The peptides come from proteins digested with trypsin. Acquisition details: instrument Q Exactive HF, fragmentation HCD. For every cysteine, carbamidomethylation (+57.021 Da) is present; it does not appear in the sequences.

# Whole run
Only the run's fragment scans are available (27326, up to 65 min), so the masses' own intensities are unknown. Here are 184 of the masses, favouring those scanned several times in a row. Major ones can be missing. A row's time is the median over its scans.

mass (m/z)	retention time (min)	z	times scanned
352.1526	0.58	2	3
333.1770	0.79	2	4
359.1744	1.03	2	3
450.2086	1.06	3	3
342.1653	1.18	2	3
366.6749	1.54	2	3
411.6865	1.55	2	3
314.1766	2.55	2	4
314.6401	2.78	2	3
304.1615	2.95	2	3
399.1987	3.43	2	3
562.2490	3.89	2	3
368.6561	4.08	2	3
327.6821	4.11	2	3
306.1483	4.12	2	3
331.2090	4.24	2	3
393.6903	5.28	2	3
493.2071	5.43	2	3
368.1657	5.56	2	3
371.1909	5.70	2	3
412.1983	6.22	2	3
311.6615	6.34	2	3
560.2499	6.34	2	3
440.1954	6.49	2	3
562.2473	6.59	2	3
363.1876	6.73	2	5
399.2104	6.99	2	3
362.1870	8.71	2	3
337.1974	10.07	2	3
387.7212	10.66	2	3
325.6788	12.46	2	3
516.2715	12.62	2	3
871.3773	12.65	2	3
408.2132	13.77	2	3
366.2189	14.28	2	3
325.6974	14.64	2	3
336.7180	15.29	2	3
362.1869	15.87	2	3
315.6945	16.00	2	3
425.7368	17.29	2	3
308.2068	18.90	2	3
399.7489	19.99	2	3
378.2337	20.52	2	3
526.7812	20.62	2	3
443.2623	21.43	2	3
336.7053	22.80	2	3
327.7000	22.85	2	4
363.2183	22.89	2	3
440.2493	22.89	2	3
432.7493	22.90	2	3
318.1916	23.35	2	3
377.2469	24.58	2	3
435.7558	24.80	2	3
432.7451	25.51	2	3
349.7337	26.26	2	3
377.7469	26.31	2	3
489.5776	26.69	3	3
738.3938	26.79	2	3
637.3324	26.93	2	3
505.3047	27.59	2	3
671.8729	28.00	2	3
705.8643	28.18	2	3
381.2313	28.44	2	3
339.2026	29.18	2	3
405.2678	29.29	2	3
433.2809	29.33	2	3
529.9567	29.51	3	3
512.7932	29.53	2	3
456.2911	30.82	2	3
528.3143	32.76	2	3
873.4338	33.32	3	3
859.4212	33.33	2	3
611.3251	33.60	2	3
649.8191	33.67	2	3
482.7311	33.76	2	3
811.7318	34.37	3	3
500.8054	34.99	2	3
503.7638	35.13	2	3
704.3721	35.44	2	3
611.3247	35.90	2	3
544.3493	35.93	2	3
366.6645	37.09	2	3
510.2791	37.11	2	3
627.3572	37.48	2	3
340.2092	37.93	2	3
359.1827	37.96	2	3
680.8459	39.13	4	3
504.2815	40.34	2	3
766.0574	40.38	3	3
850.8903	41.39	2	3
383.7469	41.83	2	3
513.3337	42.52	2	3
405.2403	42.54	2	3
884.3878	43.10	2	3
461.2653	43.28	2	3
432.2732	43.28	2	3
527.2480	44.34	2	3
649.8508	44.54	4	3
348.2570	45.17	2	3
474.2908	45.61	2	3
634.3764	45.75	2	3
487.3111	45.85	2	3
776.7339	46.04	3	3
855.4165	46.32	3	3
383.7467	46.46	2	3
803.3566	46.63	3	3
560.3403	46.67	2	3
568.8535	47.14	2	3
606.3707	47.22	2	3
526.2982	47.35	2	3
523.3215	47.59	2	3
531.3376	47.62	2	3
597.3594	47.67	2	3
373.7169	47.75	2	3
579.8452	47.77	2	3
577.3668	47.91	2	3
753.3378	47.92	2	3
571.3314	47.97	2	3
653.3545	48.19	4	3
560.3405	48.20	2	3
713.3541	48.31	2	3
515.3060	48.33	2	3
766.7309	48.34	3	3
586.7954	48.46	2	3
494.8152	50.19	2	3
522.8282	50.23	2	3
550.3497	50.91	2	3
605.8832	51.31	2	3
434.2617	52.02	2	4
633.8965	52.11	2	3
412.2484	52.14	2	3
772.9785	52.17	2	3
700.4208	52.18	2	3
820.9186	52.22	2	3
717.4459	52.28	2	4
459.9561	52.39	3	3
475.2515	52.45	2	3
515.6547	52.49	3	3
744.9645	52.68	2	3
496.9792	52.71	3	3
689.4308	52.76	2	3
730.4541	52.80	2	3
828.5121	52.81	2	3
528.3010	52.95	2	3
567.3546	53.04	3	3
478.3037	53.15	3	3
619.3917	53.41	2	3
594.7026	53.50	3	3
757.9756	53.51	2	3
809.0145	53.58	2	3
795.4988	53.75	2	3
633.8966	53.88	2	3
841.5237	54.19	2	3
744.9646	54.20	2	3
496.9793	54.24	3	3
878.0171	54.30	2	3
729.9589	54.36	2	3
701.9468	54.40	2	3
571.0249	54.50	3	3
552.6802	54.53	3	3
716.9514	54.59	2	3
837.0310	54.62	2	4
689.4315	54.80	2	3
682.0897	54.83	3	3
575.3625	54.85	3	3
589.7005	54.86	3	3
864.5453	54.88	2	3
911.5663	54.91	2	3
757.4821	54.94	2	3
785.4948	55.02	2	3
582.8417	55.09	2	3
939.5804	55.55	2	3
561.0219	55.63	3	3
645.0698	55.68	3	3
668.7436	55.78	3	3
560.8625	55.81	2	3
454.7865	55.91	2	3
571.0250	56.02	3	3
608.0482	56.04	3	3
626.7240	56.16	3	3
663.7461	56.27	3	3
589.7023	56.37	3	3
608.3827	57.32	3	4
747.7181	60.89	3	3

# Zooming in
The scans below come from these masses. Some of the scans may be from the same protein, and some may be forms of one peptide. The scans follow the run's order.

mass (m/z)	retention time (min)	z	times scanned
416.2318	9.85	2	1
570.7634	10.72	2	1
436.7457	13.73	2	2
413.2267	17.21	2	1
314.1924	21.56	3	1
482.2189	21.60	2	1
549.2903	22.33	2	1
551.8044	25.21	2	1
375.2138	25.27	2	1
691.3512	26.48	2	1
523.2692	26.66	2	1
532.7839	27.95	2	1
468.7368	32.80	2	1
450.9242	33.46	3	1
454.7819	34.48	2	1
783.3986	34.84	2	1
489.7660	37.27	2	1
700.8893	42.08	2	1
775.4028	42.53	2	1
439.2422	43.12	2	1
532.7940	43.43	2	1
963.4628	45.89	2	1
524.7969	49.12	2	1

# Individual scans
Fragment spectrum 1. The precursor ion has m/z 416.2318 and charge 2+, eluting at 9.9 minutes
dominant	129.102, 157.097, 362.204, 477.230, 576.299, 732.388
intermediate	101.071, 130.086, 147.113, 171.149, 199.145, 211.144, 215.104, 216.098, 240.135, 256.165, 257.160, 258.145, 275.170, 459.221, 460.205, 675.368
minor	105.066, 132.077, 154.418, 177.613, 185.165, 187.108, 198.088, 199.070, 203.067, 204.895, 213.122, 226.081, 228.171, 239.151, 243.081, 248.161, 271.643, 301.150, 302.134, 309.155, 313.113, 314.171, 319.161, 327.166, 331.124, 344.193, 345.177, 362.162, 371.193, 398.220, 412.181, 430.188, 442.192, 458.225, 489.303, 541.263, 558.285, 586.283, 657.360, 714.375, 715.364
First choice: VGVVDSQK - confident, 99%
Labelled peaks: y1 +K (147.113), y2 +Q (275.170), y3 +S (362.204), y4 +D (477.230), y5 +V (576.299), y6 +V (675.368), y7 +G (732.388), b2 +VG (157.097), b3 +V (256.165), y1-NH3 (130.086), y2-H2O (257.160), y2-NH3 (258.145), y3-H2O (344.193), y3-NH3 (345.177), y4-H2O (459.221), y4-NH3 (460.205), y5-H2O (558.285), y6-H2O (657.360), y7-H2O (714.375), y7-NH3 (715.364), a2 (129.102), a3 (228.171), int VV-CO (171.149), int VD-CO (187.108), int SQ-H2O (198.088), int VV (199.145), int DS (203.067), int VD (215.104), int SQ (216.098), int VDS (302.134), int DSQ-H2O (313.113), int VVD (314.171), int DSQ (331.124), int GVVD (371.193), imm Q (101.071)

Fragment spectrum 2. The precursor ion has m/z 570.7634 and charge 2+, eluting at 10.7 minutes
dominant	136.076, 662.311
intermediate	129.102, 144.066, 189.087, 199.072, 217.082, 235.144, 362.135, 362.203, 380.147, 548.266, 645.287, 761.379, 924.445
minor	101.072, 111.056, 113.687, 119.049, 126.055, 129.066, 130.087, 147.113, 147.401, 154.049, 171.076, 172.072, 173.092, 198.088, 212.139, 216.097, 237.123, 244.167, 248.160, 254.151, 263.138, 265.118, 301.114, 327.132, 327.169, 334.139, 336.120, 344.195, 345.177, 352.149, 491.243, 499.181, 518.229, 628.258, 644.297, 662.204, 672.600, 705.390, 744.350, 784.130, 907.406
First choice: DTYVNGENTK - confident, 99%
Labelled peaks: y1 +K (147.113), y2 +T (248.160), y3 +N (362.203), y4 +E (491.243), y5 +G (548.266), y6 +N (662.311), y7 +V (761.379), y8 +Y (924.445), b2 +DT (217.082), b3 +Y (380.147), y1-H2O (129.102), y1-NH3 (130.087), y3-H2O (344.195), y3-NH3 (345.177), y6-H2O (644.297), y6-NH3 (645.287), y7-NH3 (744.350), b2-H2O (199.072), b3-H2O (362.135), a2 (189.087), a3 (352.149), int NG (172.072), int NT-H2O (198.088), int NT (216.097), int YV-CO (235.144), int TY-CO (237.123), int YV (263.138), int TY (265.118), int NGE (301.114), imm Y (136.076)

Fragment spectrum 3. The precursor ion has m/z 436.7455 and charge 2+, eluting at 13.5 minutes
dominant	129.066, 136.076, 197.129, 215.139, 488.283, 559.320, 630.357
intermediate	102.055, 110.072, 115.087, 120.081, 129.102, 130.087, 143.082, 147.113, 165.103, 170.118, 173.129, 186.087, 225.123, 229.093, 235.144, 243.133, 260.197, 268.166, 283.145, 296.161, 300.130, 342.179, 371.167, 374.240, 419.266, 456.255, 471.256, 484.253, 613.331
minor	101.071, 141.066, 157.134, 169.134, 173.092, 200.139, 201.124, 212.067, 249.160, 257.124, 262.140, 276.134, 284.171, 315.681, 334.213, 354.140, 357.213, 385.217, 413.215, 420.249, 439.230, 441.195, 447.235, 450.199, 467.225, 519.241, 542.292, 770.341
First choice: EIAANNLK - confident, 99%
Labelled peaks: y1 +K (147.113), y2 +L (260.197), y3 +N (374.240), y4 +N (488.283), y5 +A (559.320), y6 +A (630.357), y6++ (315.681), b2 +EI (243.133), y1-H2O (129.102), y1-NH3 (130.087), y3-NH3 (357.213), y4-NH3 (471.256), y5-NH3 (542.292), y6-NH3 (613.331), b2-H2O (225.123), b3-H2O (296.161), a1 (102.055), a2 (215.139), int AA-CO (115.087), int AA (143.082), int AN (186.087), int NN (229.093), int AAN (257.124), int ANN (300.130), int NNL (342.179), int AANN (371.167), int ANNL (413.215)

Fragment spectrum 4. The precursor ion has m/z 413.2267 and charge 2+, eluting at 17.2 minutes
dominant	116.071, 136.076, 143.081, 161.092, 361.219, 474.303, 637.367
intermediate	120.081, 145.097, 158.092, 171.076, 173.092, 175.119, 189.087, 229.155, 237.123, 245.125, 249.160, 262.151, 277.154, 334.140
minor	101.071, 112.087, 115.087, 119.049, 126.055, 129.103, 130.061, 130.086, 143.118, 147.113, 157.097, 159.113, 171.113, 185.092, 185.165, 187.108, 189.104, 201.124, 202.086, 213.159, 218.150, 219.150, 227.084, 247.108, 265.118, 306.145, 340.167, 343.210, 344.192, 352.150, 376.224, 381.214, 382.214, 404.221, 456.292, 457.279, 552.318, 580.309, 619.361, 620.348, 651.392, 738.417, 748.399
First choice: STYLVSR - confident, 99%
Labelled peaks: y1 +R (175.119), y2 +S (262.151), y3 +V (361.219), y4 +L (474.303), y5 +Y (637.367), y6 +T (738.417), b2 +ST (189.087), b3 +Y (352.150), y1-NH3 (158.092), y2-NH3 (245.125), y3-H2O (343.210), y3-NH3 (344.192), y4-H2O (456.292), y4-NH3 (457.279), y5-H2O (619.361), b2-H2O (171.076), b3-H2O (334.140), a2 (161.092), prec-H2O++ (404.221), int VS-CO (159.113), int LV-CO (185.165), int VS (187.108), int LV (213.159), int TY-CO (237.123), int TY-H2O (247.108), int YL-CO (249.160), int TY (265.118), int YL (277.154), int YLV (376.224), imm R-NH3 (112.087), imm Y (136.076)

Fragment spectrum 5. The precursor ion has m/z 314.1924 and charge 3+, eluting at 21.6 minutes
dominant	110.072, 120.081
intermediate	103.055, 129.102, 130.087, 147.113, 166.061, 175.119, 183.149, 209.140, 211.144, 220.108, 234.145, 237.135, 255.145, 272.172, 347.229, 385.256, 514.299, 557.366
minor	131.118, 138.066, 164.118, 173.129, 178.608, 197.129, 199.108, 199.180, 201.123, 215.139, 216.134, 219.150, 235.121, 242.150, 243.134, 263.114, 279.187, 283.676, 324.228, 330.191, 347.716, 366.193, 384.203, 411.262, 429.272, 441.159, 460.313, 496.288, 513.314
First choice: FVHPLLSK - confident, 99%
Labelled peaks: y1 +K (147.113), y2 +S (234.145), y3 +L (347.229), y4 +L (460.313), y5 +P (557.366), y5++ (279.187), y6++ +H (347.716), b3 +FVH (384.203), y1-H2O (129.102), y1-NH3 (130.087), y2-H2O (216.134), b3-H2O (366.193), a2 (219.150), int LS-CO (173.129), int PL-CO (183.149), int LS (201.123), int VH-CO (209.140), int PL (211.144), int HP (235.121), int VH (237.135), int PLL (324.228), int PLLS (411.262), imm H (110.072), imm F (120.081)

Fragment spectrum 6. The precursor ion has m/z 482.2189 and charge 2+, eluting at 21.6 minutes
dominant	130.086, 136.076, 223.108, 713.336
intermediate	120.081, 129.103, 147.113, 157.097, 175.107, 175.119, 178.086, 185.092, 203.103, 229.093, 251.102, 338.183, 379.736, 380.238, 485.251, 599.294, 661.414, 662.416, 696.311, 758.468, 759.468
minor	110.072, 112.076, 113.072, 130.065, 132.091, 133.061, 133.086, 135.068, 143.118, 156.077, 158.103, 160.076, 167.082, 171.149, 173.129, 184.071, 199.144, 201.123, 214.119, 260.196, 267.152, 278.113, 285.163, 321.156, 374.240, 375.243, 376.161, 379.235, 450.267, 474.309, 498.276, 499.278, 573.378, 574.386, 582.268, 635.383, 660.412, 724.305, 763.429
First choice: SYNNFYR - confident, 99%
Labelled peaks: y1 +R (175.119), y2 +Y (338.183), y3 +F (485.251), y4 +N (599.294), y5 +N (713.336), b2 +SY (251.102), y2-NH3 (321.156), y4-NH3 (582.268), y5-NH3 (696.311), a2 (223.108), int NN (229.093), int YN (278.113), int NNF (376.161), imm F (120.081), imm Y (136.076)

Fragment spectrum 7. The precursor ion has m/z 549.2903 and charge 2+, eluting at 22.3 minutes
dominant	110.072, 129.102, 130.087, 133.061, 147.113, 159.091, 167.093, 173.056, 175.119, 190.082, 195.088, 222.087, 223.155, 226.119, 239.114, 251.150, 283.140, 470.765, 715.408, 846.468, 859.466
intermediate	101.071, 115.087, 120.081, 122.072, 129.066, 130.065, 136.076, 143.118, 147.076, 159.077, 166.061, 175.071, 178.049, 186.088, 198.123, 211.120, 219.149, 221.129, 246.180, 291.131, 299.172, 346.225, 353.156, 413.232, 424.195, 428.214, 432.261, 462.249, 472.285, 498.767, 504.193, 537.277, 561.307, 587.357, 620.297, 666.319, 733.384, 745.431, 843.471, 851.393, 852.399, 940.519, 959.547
First choice: THNAIEWVK - confident, 99%
Labelled peaks: y1 +K (147.113), y2 +V (246.180), y3 +W (432.261), y4 +E (561.307), y6 +AI (745.431), y7 +N (859.466), y8++ +H (498.767), b2 +TH (239.114), b3 +N (353.156), b4 +A (424.195), b5 +I (537.277), b6 +E (666.319), b7 +W (852.399), y1-H2O (129.102), y1-NH3 (130.087), a2 (211.120), int NAI (299.172), int NAIE (428.214), imm H (110.072), imm W (159.091)

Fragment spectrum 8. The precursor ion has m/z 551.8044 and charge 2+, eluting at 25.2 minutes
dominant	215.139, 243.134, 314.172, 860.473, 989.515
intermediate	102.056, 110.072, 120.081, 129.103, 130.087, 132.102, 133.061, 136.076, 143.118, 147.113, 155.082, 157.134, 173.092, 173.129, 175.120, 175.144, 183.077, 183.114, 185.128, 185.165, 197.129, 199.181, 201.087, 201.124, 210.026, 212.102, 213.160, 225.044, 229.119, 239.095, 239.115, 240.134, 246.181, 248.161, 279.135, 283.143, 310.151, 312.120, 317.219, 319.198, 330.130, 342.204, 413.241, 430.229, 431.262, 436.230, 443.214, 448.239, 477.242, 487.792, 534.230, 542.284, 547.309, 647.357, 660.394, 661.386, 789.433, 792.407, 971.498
First choice: IEAELVEATK - confident, 99%
Labelled peaks: y1 +K (147.113), y2 +T (248.161), y3 +A (319.198), y4 +E (448.239), y5 +V (547.309), y6 +L (660.394), y7 +E (789.433), y8 +A (860.473), y9 +E (989.515), b2 +IE (243.134), b3 +A (314.172), b4 +E (443.214), y1-H2O (129.103), y1-NH3 (130.087), y4-H2O (430.229), y9-H2O (971.498), a2 (215.139), int AT-H2O (155.082), int AT (173.092), int EA-H2O (183.077), int LV-CO (185.165), int EA (201.087), int VE-CO (201.124), int LV (213.160), int VE (229.119), int EAE-H2O (312.120), int EAE (330.130), int ELV (342.204), int AELV (413.241), imm E (102.056)

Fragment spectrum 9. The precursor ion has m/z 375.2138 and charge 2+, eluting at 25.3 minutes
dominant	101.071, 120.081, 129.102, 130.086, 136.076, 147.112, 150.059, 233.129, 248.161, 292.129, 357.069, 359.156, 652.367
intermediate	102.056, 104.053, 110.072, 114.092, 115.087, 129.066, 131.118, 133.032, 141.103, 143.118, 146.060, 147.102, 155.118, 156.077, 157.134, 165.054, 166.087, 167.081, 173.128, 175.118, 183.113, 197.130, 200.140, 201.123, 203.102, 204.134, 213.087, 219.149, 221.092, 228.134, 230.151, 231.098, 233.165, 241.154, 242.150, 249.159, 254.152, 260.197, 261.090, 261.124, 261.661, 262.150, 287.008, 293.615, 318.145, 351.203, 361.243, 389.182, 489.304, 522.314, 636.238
First choice: PYGAITK - confident, 99%
Labelled peaks: y1 +K (147.112), y2 +T (248.161), y3 +I (361.243), y5 +GA (489.304), y6 +Y (652.367), b2 +PY (261.124), b3 +G (318.145), b4 +A (389.182), y1-H2O (129.102), y1-NH3 (130.086), y2-H2O (230.151), a2 (233.129), int GAI (242.150), int YGA (292.129), imm Y (136.076)

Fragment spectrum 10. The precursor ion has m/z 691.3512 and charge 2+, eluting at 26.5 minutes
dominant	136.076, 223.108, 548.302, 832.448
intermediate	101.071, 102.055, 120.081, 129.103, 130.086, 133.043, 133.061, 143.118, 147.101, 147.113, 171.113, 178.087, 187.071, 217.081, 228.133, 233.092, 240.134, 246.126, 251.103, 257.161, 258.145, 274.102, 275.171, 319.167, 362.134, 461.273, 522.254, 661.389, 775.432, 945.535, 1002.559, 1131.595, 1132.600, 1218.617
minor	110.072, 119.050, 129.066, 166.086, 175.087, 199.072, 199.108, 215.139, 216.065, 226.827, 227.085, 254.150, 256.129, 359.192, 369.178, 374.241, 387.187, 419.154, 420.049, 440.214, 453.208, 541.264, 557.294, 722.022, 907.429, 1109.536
First choice: YSEGLGNISSVQK - confident, 99%
Labelled peaks: y1 +K (147.113), y2 +Q (275.171), y3 +V (374.241), y4 +S (461.273), y5 +S (548.302), y6 +I (661.389), y7 +N (775.432), y8 +G (832.448), y9 +L (945.535), y10 +G (1002.559), y11 +E (1131.595), b2 +YS (251.103), y1-H2O (129.103), y1-NH3 (130.086), y2-H2O (257.161), y2-NH3 (258.145), y11-H2O++ (557.294), b2-H2O (233.092), b3-H2O (362.134), b4-H2O (419.154), a2 (223.108), int GL-CO (143.118), int GL (171.113), int EG (187.071), int SE-H2O (199.072), int SE (217.081), int NI (228.133), int SEG (274.102), int SEGL (387.187), imm Q (101.071), imm E (102.055), imm Y (136.076), y11 iso1 (1132.600)

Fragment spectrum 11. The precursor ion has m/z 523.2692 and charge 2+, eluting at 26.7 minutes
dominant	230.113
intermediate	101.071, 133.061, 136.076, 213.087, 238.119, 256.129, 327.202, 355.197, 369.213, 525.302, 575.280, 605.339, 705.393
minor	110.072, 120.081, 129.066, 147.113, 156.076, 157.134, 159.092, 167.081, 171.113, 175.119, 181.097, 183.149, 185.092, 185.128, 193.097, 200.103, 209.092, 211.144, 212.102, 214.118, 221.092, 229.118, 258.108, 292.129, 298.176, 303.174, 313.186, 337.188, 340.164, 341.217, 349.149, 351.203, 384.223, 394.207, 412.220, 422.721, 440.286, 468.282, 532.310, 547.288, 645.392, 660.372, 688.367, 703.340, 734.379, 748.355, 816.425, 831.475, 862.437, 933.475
First choice: IPSAVGYQPN - confident, 99%
Labelled peaks: y1 +N (133.061), y2 +P (230.113), b2 +IP (211.144), b3 +S (298.176), b4 +A (369.213), b5 +V (468.282), b6 +G (525.302), b7 +Y (688.367), b8 +Q (816.425), y2-H2O (212.102), y2-NH3 (213.087), y3-H2O (340.164), b4-H2O (351.203), a2 (183.149), a4 (341.217), a5 (440.286), a7 (660.372), int PS-H2O (167.081), int AV (171.113), int PS (185.092), int GY-CO (193.097), int GY (221.092), int PSA-H2O (238.119), int PSA (256.129), int YQ (292.129), int GYQ (349.149), int PSAV (355.197), int PSAVG (412.220), int PSAVGY (575.280), imm Q (101.071), imm Y (136.076)

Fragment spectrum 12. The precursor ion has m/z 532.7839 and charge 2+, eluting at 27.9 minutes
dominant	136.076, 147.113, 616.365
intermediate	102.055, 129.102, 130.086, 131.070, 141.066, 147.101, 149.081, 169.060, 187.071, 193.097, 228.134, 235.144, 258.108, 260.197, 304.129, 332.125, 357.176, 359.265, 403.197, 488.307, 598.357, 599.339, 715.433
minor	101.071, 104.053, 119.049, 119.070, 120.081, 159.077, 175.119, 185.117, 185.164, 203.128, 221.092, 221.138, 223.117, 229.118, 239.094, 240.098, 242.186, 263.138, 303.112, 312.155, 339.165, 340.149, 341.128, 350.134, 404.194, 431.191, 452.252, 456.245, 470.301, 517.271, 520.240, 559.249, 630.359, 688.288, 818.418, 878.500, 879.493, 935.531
First choice: EGYVQEVIK - confident, 99%
Labelled peaks: y1 +K (147.113), y2 +I (260.197), y3 +V (359.265), y4 +E (488.307), y5 +Q (616.365), y6 +V (715.433), y7 +Y (878.500), b2 +EG (187.071), b3 +Y (350.134), y1-H2O (129.102), y1-NH3 (130.086), y2-H2O (242.186), y4-H2O (470.301), y5-H2O (598.357), y5-NH3 (599.339), b2-H2O (169.060), b3-H2O (332.125), b4-H2O (431.191), b5-H2O (559.249), b6-H2O (688.288), a1 (102.055), a2 (159.077), int GY-CO (193.097), int GY (221.092), int VQ (228.134), int EV (229.118), int YV-CO (235.144), int QE-H2O (240.098), int QE (258.108), int YV (263.138), int VQE-H2O (339.165), int VQE (357.176), int VQEV (456.245), int YVQE (520.240), imm Q (101.071), imm Y (136.076)

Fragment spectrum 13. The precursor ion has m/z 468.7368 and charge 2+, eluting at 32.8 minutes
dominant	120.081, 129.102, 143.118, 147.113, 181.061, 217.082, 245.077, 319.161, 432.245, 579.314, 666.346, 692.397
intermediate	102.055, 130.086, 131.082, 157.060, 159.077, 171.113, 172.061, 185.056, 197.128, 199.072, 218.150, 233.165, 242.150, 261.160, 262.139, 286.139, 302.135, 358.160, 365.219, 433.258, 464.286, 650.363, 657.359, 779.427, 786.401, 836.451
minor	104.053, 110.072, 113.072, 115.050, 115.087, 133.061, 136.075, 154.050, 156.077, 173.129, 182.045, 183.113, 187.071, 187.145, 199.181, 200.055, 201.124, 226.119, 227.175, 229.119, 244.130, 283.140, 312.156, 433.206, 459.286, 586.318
First choice: DELFLGDK - confident, 99%
Labelled peaks: y1 +K (147.113), y2 +D (262.139), y3 +G (319.161), y4 +L (432.245), y5 +F (579.314), y6 +L (692.397), b2 +DE (245.077), b3 +L (358.160), y1-H2O (129.102), y1-NH3 (130.086), y2-H2O (244.130), y3-NH3 (302.135), a2 (217.082), int LG-CO (143.118), int LG (171.113), int LF-CO (233.165), int LF (261.160), int LGD (286.139), int FLGD (433.206), imm E (102.055), imm F (120.081)
Further peaks fit a co-eluting peptide: TGISDVFAK [z=2] - b2 (159.077), y2 (218.150), y3 (365.219), y4 (464.286), y6 (666.346), y7 (779.427), y8 (836.451)

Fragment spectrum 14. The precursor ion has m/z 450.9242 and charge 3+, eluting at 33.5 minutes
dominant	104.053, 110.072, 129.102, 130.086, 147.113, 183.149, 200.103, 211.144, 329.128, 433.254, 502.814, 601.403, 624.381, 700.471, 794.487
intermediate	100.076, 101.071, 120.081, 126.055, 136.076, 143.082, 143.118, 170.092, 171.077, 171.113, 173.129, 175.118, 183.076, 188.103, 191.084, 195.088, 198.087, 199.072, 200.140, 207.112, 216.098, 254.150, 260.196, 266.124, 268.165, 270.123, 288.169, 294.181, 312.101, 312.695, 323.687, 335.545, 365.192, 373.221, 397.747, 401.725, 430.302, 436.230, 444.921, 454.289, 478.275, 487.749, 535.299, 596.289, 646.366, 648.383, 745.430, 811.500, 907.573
First choice: QSMPLGLGHAVLK - confident, 99%
Labelled peaks: y1 +K (147.113), y2 +L (260.196), y4 +AV (430.302), y6 +GH (624.381), y6++ (312.695), y8 +GL (794.487), y8++ (397.747), y9 +L (907.573), y9++ (454.289), y10++ +P (502.814), y10+++ (335.545), b2 +QS (216.098), y1-H2O (129.102), y1-NH3 (130.086), b2-H2O (198.087), b2-NH3 (199.072), b3-H2O (329.128), b6-H2O (596.289), b10-H2O++ (487.749), a1 (101.071), a2 (188.103), prec-H2O+++ (444.921), int LG-CO (143.118), int LG (171.113), int PL-CO (183.149), int GH (195.088), int PL (211.144), int GHA (266.124), int PLG (268.165), int GLGH (365.192), imm M (104.053), imm H (110.072)

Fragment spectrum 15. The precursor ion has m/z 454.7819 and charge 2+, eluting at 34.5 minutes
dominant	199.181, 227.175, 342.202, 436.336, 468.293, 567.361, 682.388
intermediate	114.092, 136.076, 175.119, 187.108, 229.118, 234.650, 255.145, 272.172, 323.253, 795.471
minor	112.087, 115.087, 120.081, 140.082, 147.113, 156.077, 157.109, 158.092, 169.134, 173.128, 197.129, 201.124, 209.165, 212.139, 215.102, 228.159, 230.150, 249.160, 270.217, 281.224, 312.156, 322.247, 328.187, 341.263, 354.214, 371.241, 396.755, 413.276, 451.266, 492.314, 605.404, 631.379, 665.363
First choice: LLDVPVPR - confident, 99%
Labelled peaks: y1 +R (175.119), y2 +P (272.172), y3 +V (371.241), y4 +P (468.293), y4++ (234.650), y5 +V (567.361), y6 +D (682.388), y7 +L (795.471), b2 +LL (227.175), b3 +D (342.202), y1-H2O (157.109), y1-NH3 (158.092), y2-NH3 (255.145), y3-NH3 (354.214), y4-NH3 (451.266), y6-NH3 (665.363), b2-H2O (209.165), a2 (199.181), int VP-CO (169.134), int DV-CO (187.108), int VP (197.129), int LD-CO (201.124), int DV (215.102), int LD (229.118), int DVP (312.156), int LDV (328.187), imm R-NH3 (112.087)

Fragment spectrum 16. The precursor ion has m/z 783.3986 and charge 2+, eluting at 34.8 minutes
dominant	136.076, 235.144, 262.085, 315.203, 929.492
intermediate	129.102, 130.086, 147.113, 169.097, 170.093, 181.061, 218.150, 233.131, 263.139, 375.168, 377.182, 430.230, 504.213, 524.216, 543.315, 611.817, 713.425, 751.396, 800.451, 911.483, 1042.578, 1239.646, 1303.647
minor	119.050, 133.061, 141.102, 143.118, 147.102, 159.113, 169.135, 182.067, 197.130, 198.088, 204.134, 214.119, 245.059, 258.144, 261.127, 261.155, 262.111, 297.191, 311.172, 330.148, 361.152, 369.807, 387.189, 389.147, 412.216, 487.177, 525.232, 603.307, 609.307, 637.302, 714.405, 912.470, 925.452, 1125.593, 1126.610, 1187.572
First choice: YVNM[+15.9949]IESGIIDPAK - confident, 99%
Labelled peaks: y1 +K (147.113), y2 +A (218.150), y3 +P (315.203), y4 +D (430.230), y5 +I (543.315), y7 +GI (713.425), y8 +S (800.451), y9 +E (929.492), y10 +I (1042.578), y12 +NM[+15.9949] (1303.647), b2 +YV (263.139), b3 +N (377.182), b4 +M[+15.9949] (524.216), b5 +I (637.302), y1-H2O (129.102), y1-NH3 (130.086), y3-H2O (297.191), y4-H2O (412.216), y9-H2O (911.483), y9-NH3 (912.470), a2 (235.144), a5 (609.307), prec-CH4SO++ (751.396), int PA-CO (141.102), int PA (169.097), int VN (214.119), int M[+15.9949]I-CO (233.131), int SGI (258.144), int M[+15.9949]I (261.127), int NM[+15.9949] (262.085), int VNM[+15.9949] (361.152), int NM[+15.9949]I (375.168), int IESG (387.189), int NM[+15.9949]IE (504.213), imm Y (136.076)

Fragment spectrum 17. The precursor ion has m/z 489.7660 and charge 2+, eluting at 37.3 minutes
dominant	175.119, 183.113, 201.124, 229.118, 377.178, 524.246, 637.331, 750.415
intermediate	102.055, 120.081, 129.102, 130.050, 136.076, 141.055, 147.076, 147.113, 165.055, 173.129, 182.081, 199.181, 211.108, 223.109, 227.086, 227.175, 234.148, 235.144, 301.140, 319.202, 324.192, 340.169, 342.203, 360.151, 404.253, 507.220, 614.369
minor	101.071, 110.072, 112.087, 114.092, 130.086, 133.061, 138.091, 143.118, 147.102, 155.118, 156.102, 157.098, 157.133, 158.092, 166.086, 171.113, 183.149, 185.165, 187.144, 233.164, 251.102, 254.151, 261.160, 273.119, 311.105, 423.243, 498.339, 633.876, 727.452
First choice: EVLLFSDR - confident, 99%
Labelled peaks: y1 +R (175.119), y3 +SD (377.178), y4 +F (524.246), y5 +L (637.331), y6 +L (750.415), b2 +EV (229.118), b3 +L (342.203), y1-NH3 (158.092), y2-NH3 (273.119), y3-NH3 (360.151), y4-NH3 (507.220), b2-H2O (211.108), b3-H2O (324.192), a1 (102.055), a2 (201.124), int LL-CO (199.181), int LL (227.175), int LF-CO (233.164), int LF (261.160), imm R-NH3 (112.087), imm F (120.081)

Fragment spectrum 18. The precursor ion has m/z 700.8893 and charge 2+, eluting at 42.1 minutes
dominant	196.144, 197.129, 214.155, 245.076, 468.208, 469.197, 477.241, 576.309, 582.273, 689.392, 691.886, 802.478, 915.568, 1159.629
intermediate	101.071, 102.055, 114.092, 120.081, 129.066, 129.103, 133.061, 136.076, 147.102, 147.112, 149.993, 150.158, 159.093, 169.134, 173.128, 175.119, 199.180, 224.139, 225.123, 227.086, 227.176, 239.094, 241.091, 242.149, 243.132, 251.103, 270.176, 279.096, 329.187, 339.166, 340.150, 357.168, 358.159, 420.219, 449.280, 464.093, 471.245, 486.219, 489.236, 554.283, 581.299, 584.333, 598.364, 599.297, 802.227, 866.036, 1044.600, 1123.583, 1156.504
First choice: QIDEILLVGGSTR - confident, 99%
Labelled peaks: y1 +R (175.119), y4 +GST (420.219), y5 +G (477.241), y6 +V (576.309), y7 +L (689.392), y8 +L (802.478), y9 +I (915.568), y10 +E (1044.600), y11 +D (1159.629), b2 +QI (242.149), b4 +DE (486.219), b5 +I (599.297), y9-H2O++ (449.280), b2-H2O (224.139), b2-NH3 (225.123), b3-H2O (339.166), b3-NH3 (340.150), b4-H2O (468.208), b4-NH3 (469.197), b5-NH3 (582.273), a1 (101.071), a2 (214.155), prec-H2O++ (691.886), int IL-CO (199.180), int IL (227.176), int EI (243.132), int DE (245.076), int IDE (358.159), int IDEI (471.245), imm E (102.055)

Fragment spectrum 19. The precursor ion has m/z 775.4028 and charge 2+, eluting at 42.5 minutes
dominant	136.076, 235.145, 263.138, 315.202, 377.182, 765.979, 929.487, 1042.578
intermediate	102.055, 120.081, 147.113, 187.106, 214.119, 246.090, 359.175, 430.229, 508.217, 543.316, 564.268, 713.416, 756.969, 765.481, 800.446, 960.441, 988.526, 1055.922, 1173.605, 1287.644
Relative to scan 16, the neutral mass is about 15.99 Da lighter. The peaks in common include that scan's y1, y3, y4, y5, y7, y8, y9 and y10. Shifted by that mass: that scan's b4 to 508.217, y12 to 1287.644.
First choice: YVNMIESGIIDPAK - confident, 99%
Labelled peaks: y1 +K (147.113), y3 +PA (315.202), y4 +D (430.229), y5 +I (543.316), y7 +GI (713.416), y8 +S (800.446), y9 +E (929.487), y10 +I (1042.578), y11 +M (1173.605), y12 +N (1287.644), b2 +YV (263.138), b3 +N (377.182), b4 +M (508.217), b3-H2O (359.175), a2 (235.145), int VN (214.119), int NM (246.090), imm E (102.055), imm Y (136.076)

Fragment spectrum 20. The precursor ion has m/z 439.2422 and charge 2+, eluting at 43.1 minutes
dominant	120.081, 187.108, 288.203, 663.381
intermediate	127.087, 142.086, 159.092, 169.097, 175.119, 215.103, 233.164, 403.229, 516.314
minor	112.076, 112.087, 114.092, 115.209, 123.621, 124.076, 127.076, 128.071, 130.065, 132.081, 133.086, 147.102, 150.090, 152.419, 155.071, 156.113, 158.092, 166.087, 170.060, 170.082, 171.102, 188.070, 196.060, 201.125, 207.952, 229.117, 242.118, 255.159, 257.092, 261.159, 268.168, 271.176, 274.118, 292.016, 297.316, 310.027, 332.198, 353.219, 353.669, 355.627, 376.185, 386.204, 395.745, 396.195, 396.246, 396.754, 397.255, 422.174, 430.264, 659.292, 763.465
First choice: DVFLDLR - confident, 98%
Labelled peaks: y1 +R (175.119), y2 +L (288.203), y3 +D (403.229), y4 +L (516.314), y5 +F (663.381), y5++ (332.198), b2 +DV (215.103), y1-NH3 (158.092), y2-NH3 (271.176), y3-NH3 (386.204), a2 (187.108), int LD-CO (201.125), int LD (229.117), int FL-CO (233.164), int FL (261.159), int FLD (376.185), imm R-NH3 (112.087), imm F (120.081)

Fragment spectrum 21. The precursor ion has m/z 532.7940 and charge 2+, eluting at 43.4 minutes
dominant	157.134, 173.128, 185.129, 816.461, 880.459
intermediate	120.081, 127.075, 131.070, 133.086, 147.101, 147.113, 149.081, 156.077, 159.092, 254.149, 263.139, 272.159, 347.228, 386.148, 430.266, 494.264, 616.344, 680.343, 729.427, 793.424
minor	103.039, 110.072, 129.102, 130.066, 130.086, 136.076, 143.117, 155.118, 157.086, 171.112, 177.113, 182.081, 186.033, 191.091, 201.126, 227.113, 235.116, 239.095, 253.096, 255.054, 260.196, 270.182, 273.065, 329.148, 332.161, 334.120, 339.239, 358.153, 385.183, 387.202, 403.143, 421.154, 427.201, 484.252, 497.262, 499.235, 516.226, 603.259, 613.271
First choice: ALSLWM[+15.9949]SIK - confident, 99%
Labelled peaks: y1 +K (147.113), y2 +I (260.196), y3 +S (347.228), y4 +M[+15.9949] (494.264), y5 +W (680.343), y6 +L (793.424), y7 +S (880.459), b2 +AL (185.129), b3 +S (272.159), y1-H2O (129.102), y1-NH3 (130.086), y4-CH4SO (430.266), y5-CH4SO (616.344), y5-NH3++ (332.161), y6-CH4SO (729.427), y7-CH4SO (816.461), b3-H2O (254.149), a2 (157.134), int WM[+15.9949] (334.120), int SLW (387.202), int WM[+15.9949]S-H2O (403.143), int WM[+15.9949]S (421.154), imm W (159.092)

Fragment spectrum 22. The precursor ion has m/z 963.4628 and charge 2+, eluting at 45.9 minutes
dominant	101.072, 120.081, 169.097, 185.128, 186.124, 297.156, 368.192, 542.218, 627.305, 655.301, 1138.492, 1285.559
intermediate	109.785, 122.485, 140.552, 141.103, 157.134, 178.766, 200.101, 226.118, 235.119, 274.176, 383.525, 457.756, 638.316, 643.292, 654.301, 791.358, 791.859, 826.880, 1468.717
First choice: FCPHIPQEEFPAQALAA - fairly confident, 90%
Labelled peaks: y3 +LAA (274.176), b4 (542.218), b5 +I (655.301), b9 (1138.492), b10 +F (1285.559), b10++ (643.292), b13++ +PAQ (791.358), b14++ +A (826.880), a5 (627.305), int PAQ (297.156), int PAQA (368.192), imm Q (101.072), imm F (120.081), b13++ iso1 (791.859)

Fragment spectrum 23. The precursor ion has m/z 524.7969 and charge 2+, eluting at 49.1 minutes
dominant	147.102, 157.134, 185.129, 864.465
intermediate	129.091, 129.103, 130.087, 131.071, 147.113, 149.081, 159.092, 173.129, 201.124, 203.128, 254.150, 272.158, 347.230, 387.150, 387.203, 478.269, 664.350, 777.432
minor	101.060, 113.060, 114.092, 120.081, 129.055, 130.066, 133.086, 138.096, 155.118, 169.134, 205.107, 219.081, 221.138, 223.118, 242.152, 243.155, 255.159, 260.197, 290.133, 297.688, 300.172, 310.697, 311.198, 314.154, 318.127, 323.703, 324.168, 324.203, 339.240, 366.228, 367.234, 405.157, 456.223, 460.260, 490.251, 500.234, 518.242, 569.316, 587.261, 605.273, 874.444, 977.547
Against scan 21, the neutral mass is about 15.99 Da lighter. The peaks in common include that scan's b2, b3, y1, y2 and y3. Shifted by that mass: scan 21's y4 to 478.269, y5 to 664.350, y6 to 777.432, y7 to 864.465.
First choice: ALSLWMSIK - confident, 99%
Labelled peaks: y1 +K (147.113), y2 +I (260.197), y3 +S (347.230), y4 +M (478.269), y5 +W (664.350), y6 +L (777.432), y7 +S (864.465), y8 +L (977.547), b2 +AL (185.129), b3 +S (272.158), y1-H2O (129.103), y1-NH3 (130.087), y4-H2O (460.260), y5-NH3++ (324.168), b3-H2O (254.150), b4-H2O (367.234), a2 (157.134), int LS-CO (173.129), int LS (201.124), int MS (219.081), int WM-CO (290.133), int LW (300.172), int WM (318.127), int WMS-H2O (387.150), int SLW (387.203), int WMS (405.157), int SLWM (518.242), imm W (159.092)

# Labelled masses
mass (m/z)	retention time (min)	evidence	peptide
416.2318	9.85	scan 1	VGVVDSQK
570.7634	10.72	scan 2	DTYVNGENTK
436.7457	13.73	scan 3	EIAANNLK
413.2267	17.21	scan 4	STYLVSR
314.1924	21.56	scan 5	FVHPLLSK
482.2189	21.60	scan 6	SYNNFYR
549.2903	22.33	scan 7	THNAIEWVK
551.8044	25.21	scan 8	IEAELVEATK
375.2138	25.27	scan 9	PYGAITK
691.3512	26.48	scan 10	YSEGLGNISSVQK
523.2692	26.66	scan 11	IPSAVGYQPN
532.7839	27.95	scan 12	EGYVQEVIK
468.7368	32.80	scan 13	DELFLGDK
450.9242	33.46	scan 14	QSMPLGLGHAVLK
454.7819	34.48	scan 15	LLDVPVPR
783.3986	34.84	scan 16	YVNM[+15.9949]IESGIIDPAK
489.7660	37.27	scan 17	EVLLFSDR
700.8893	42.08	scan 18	QIDEILLVGGSTR
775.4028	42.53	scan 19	YVNMIESGIIDPAK
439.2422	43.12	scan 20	DVFLDLR
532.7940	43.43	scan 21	ALSLWM[+15.9949]SIK
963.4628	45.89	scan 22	FCPHIPQEEFPAQALAA
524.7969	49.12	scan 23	ALSLWMSIK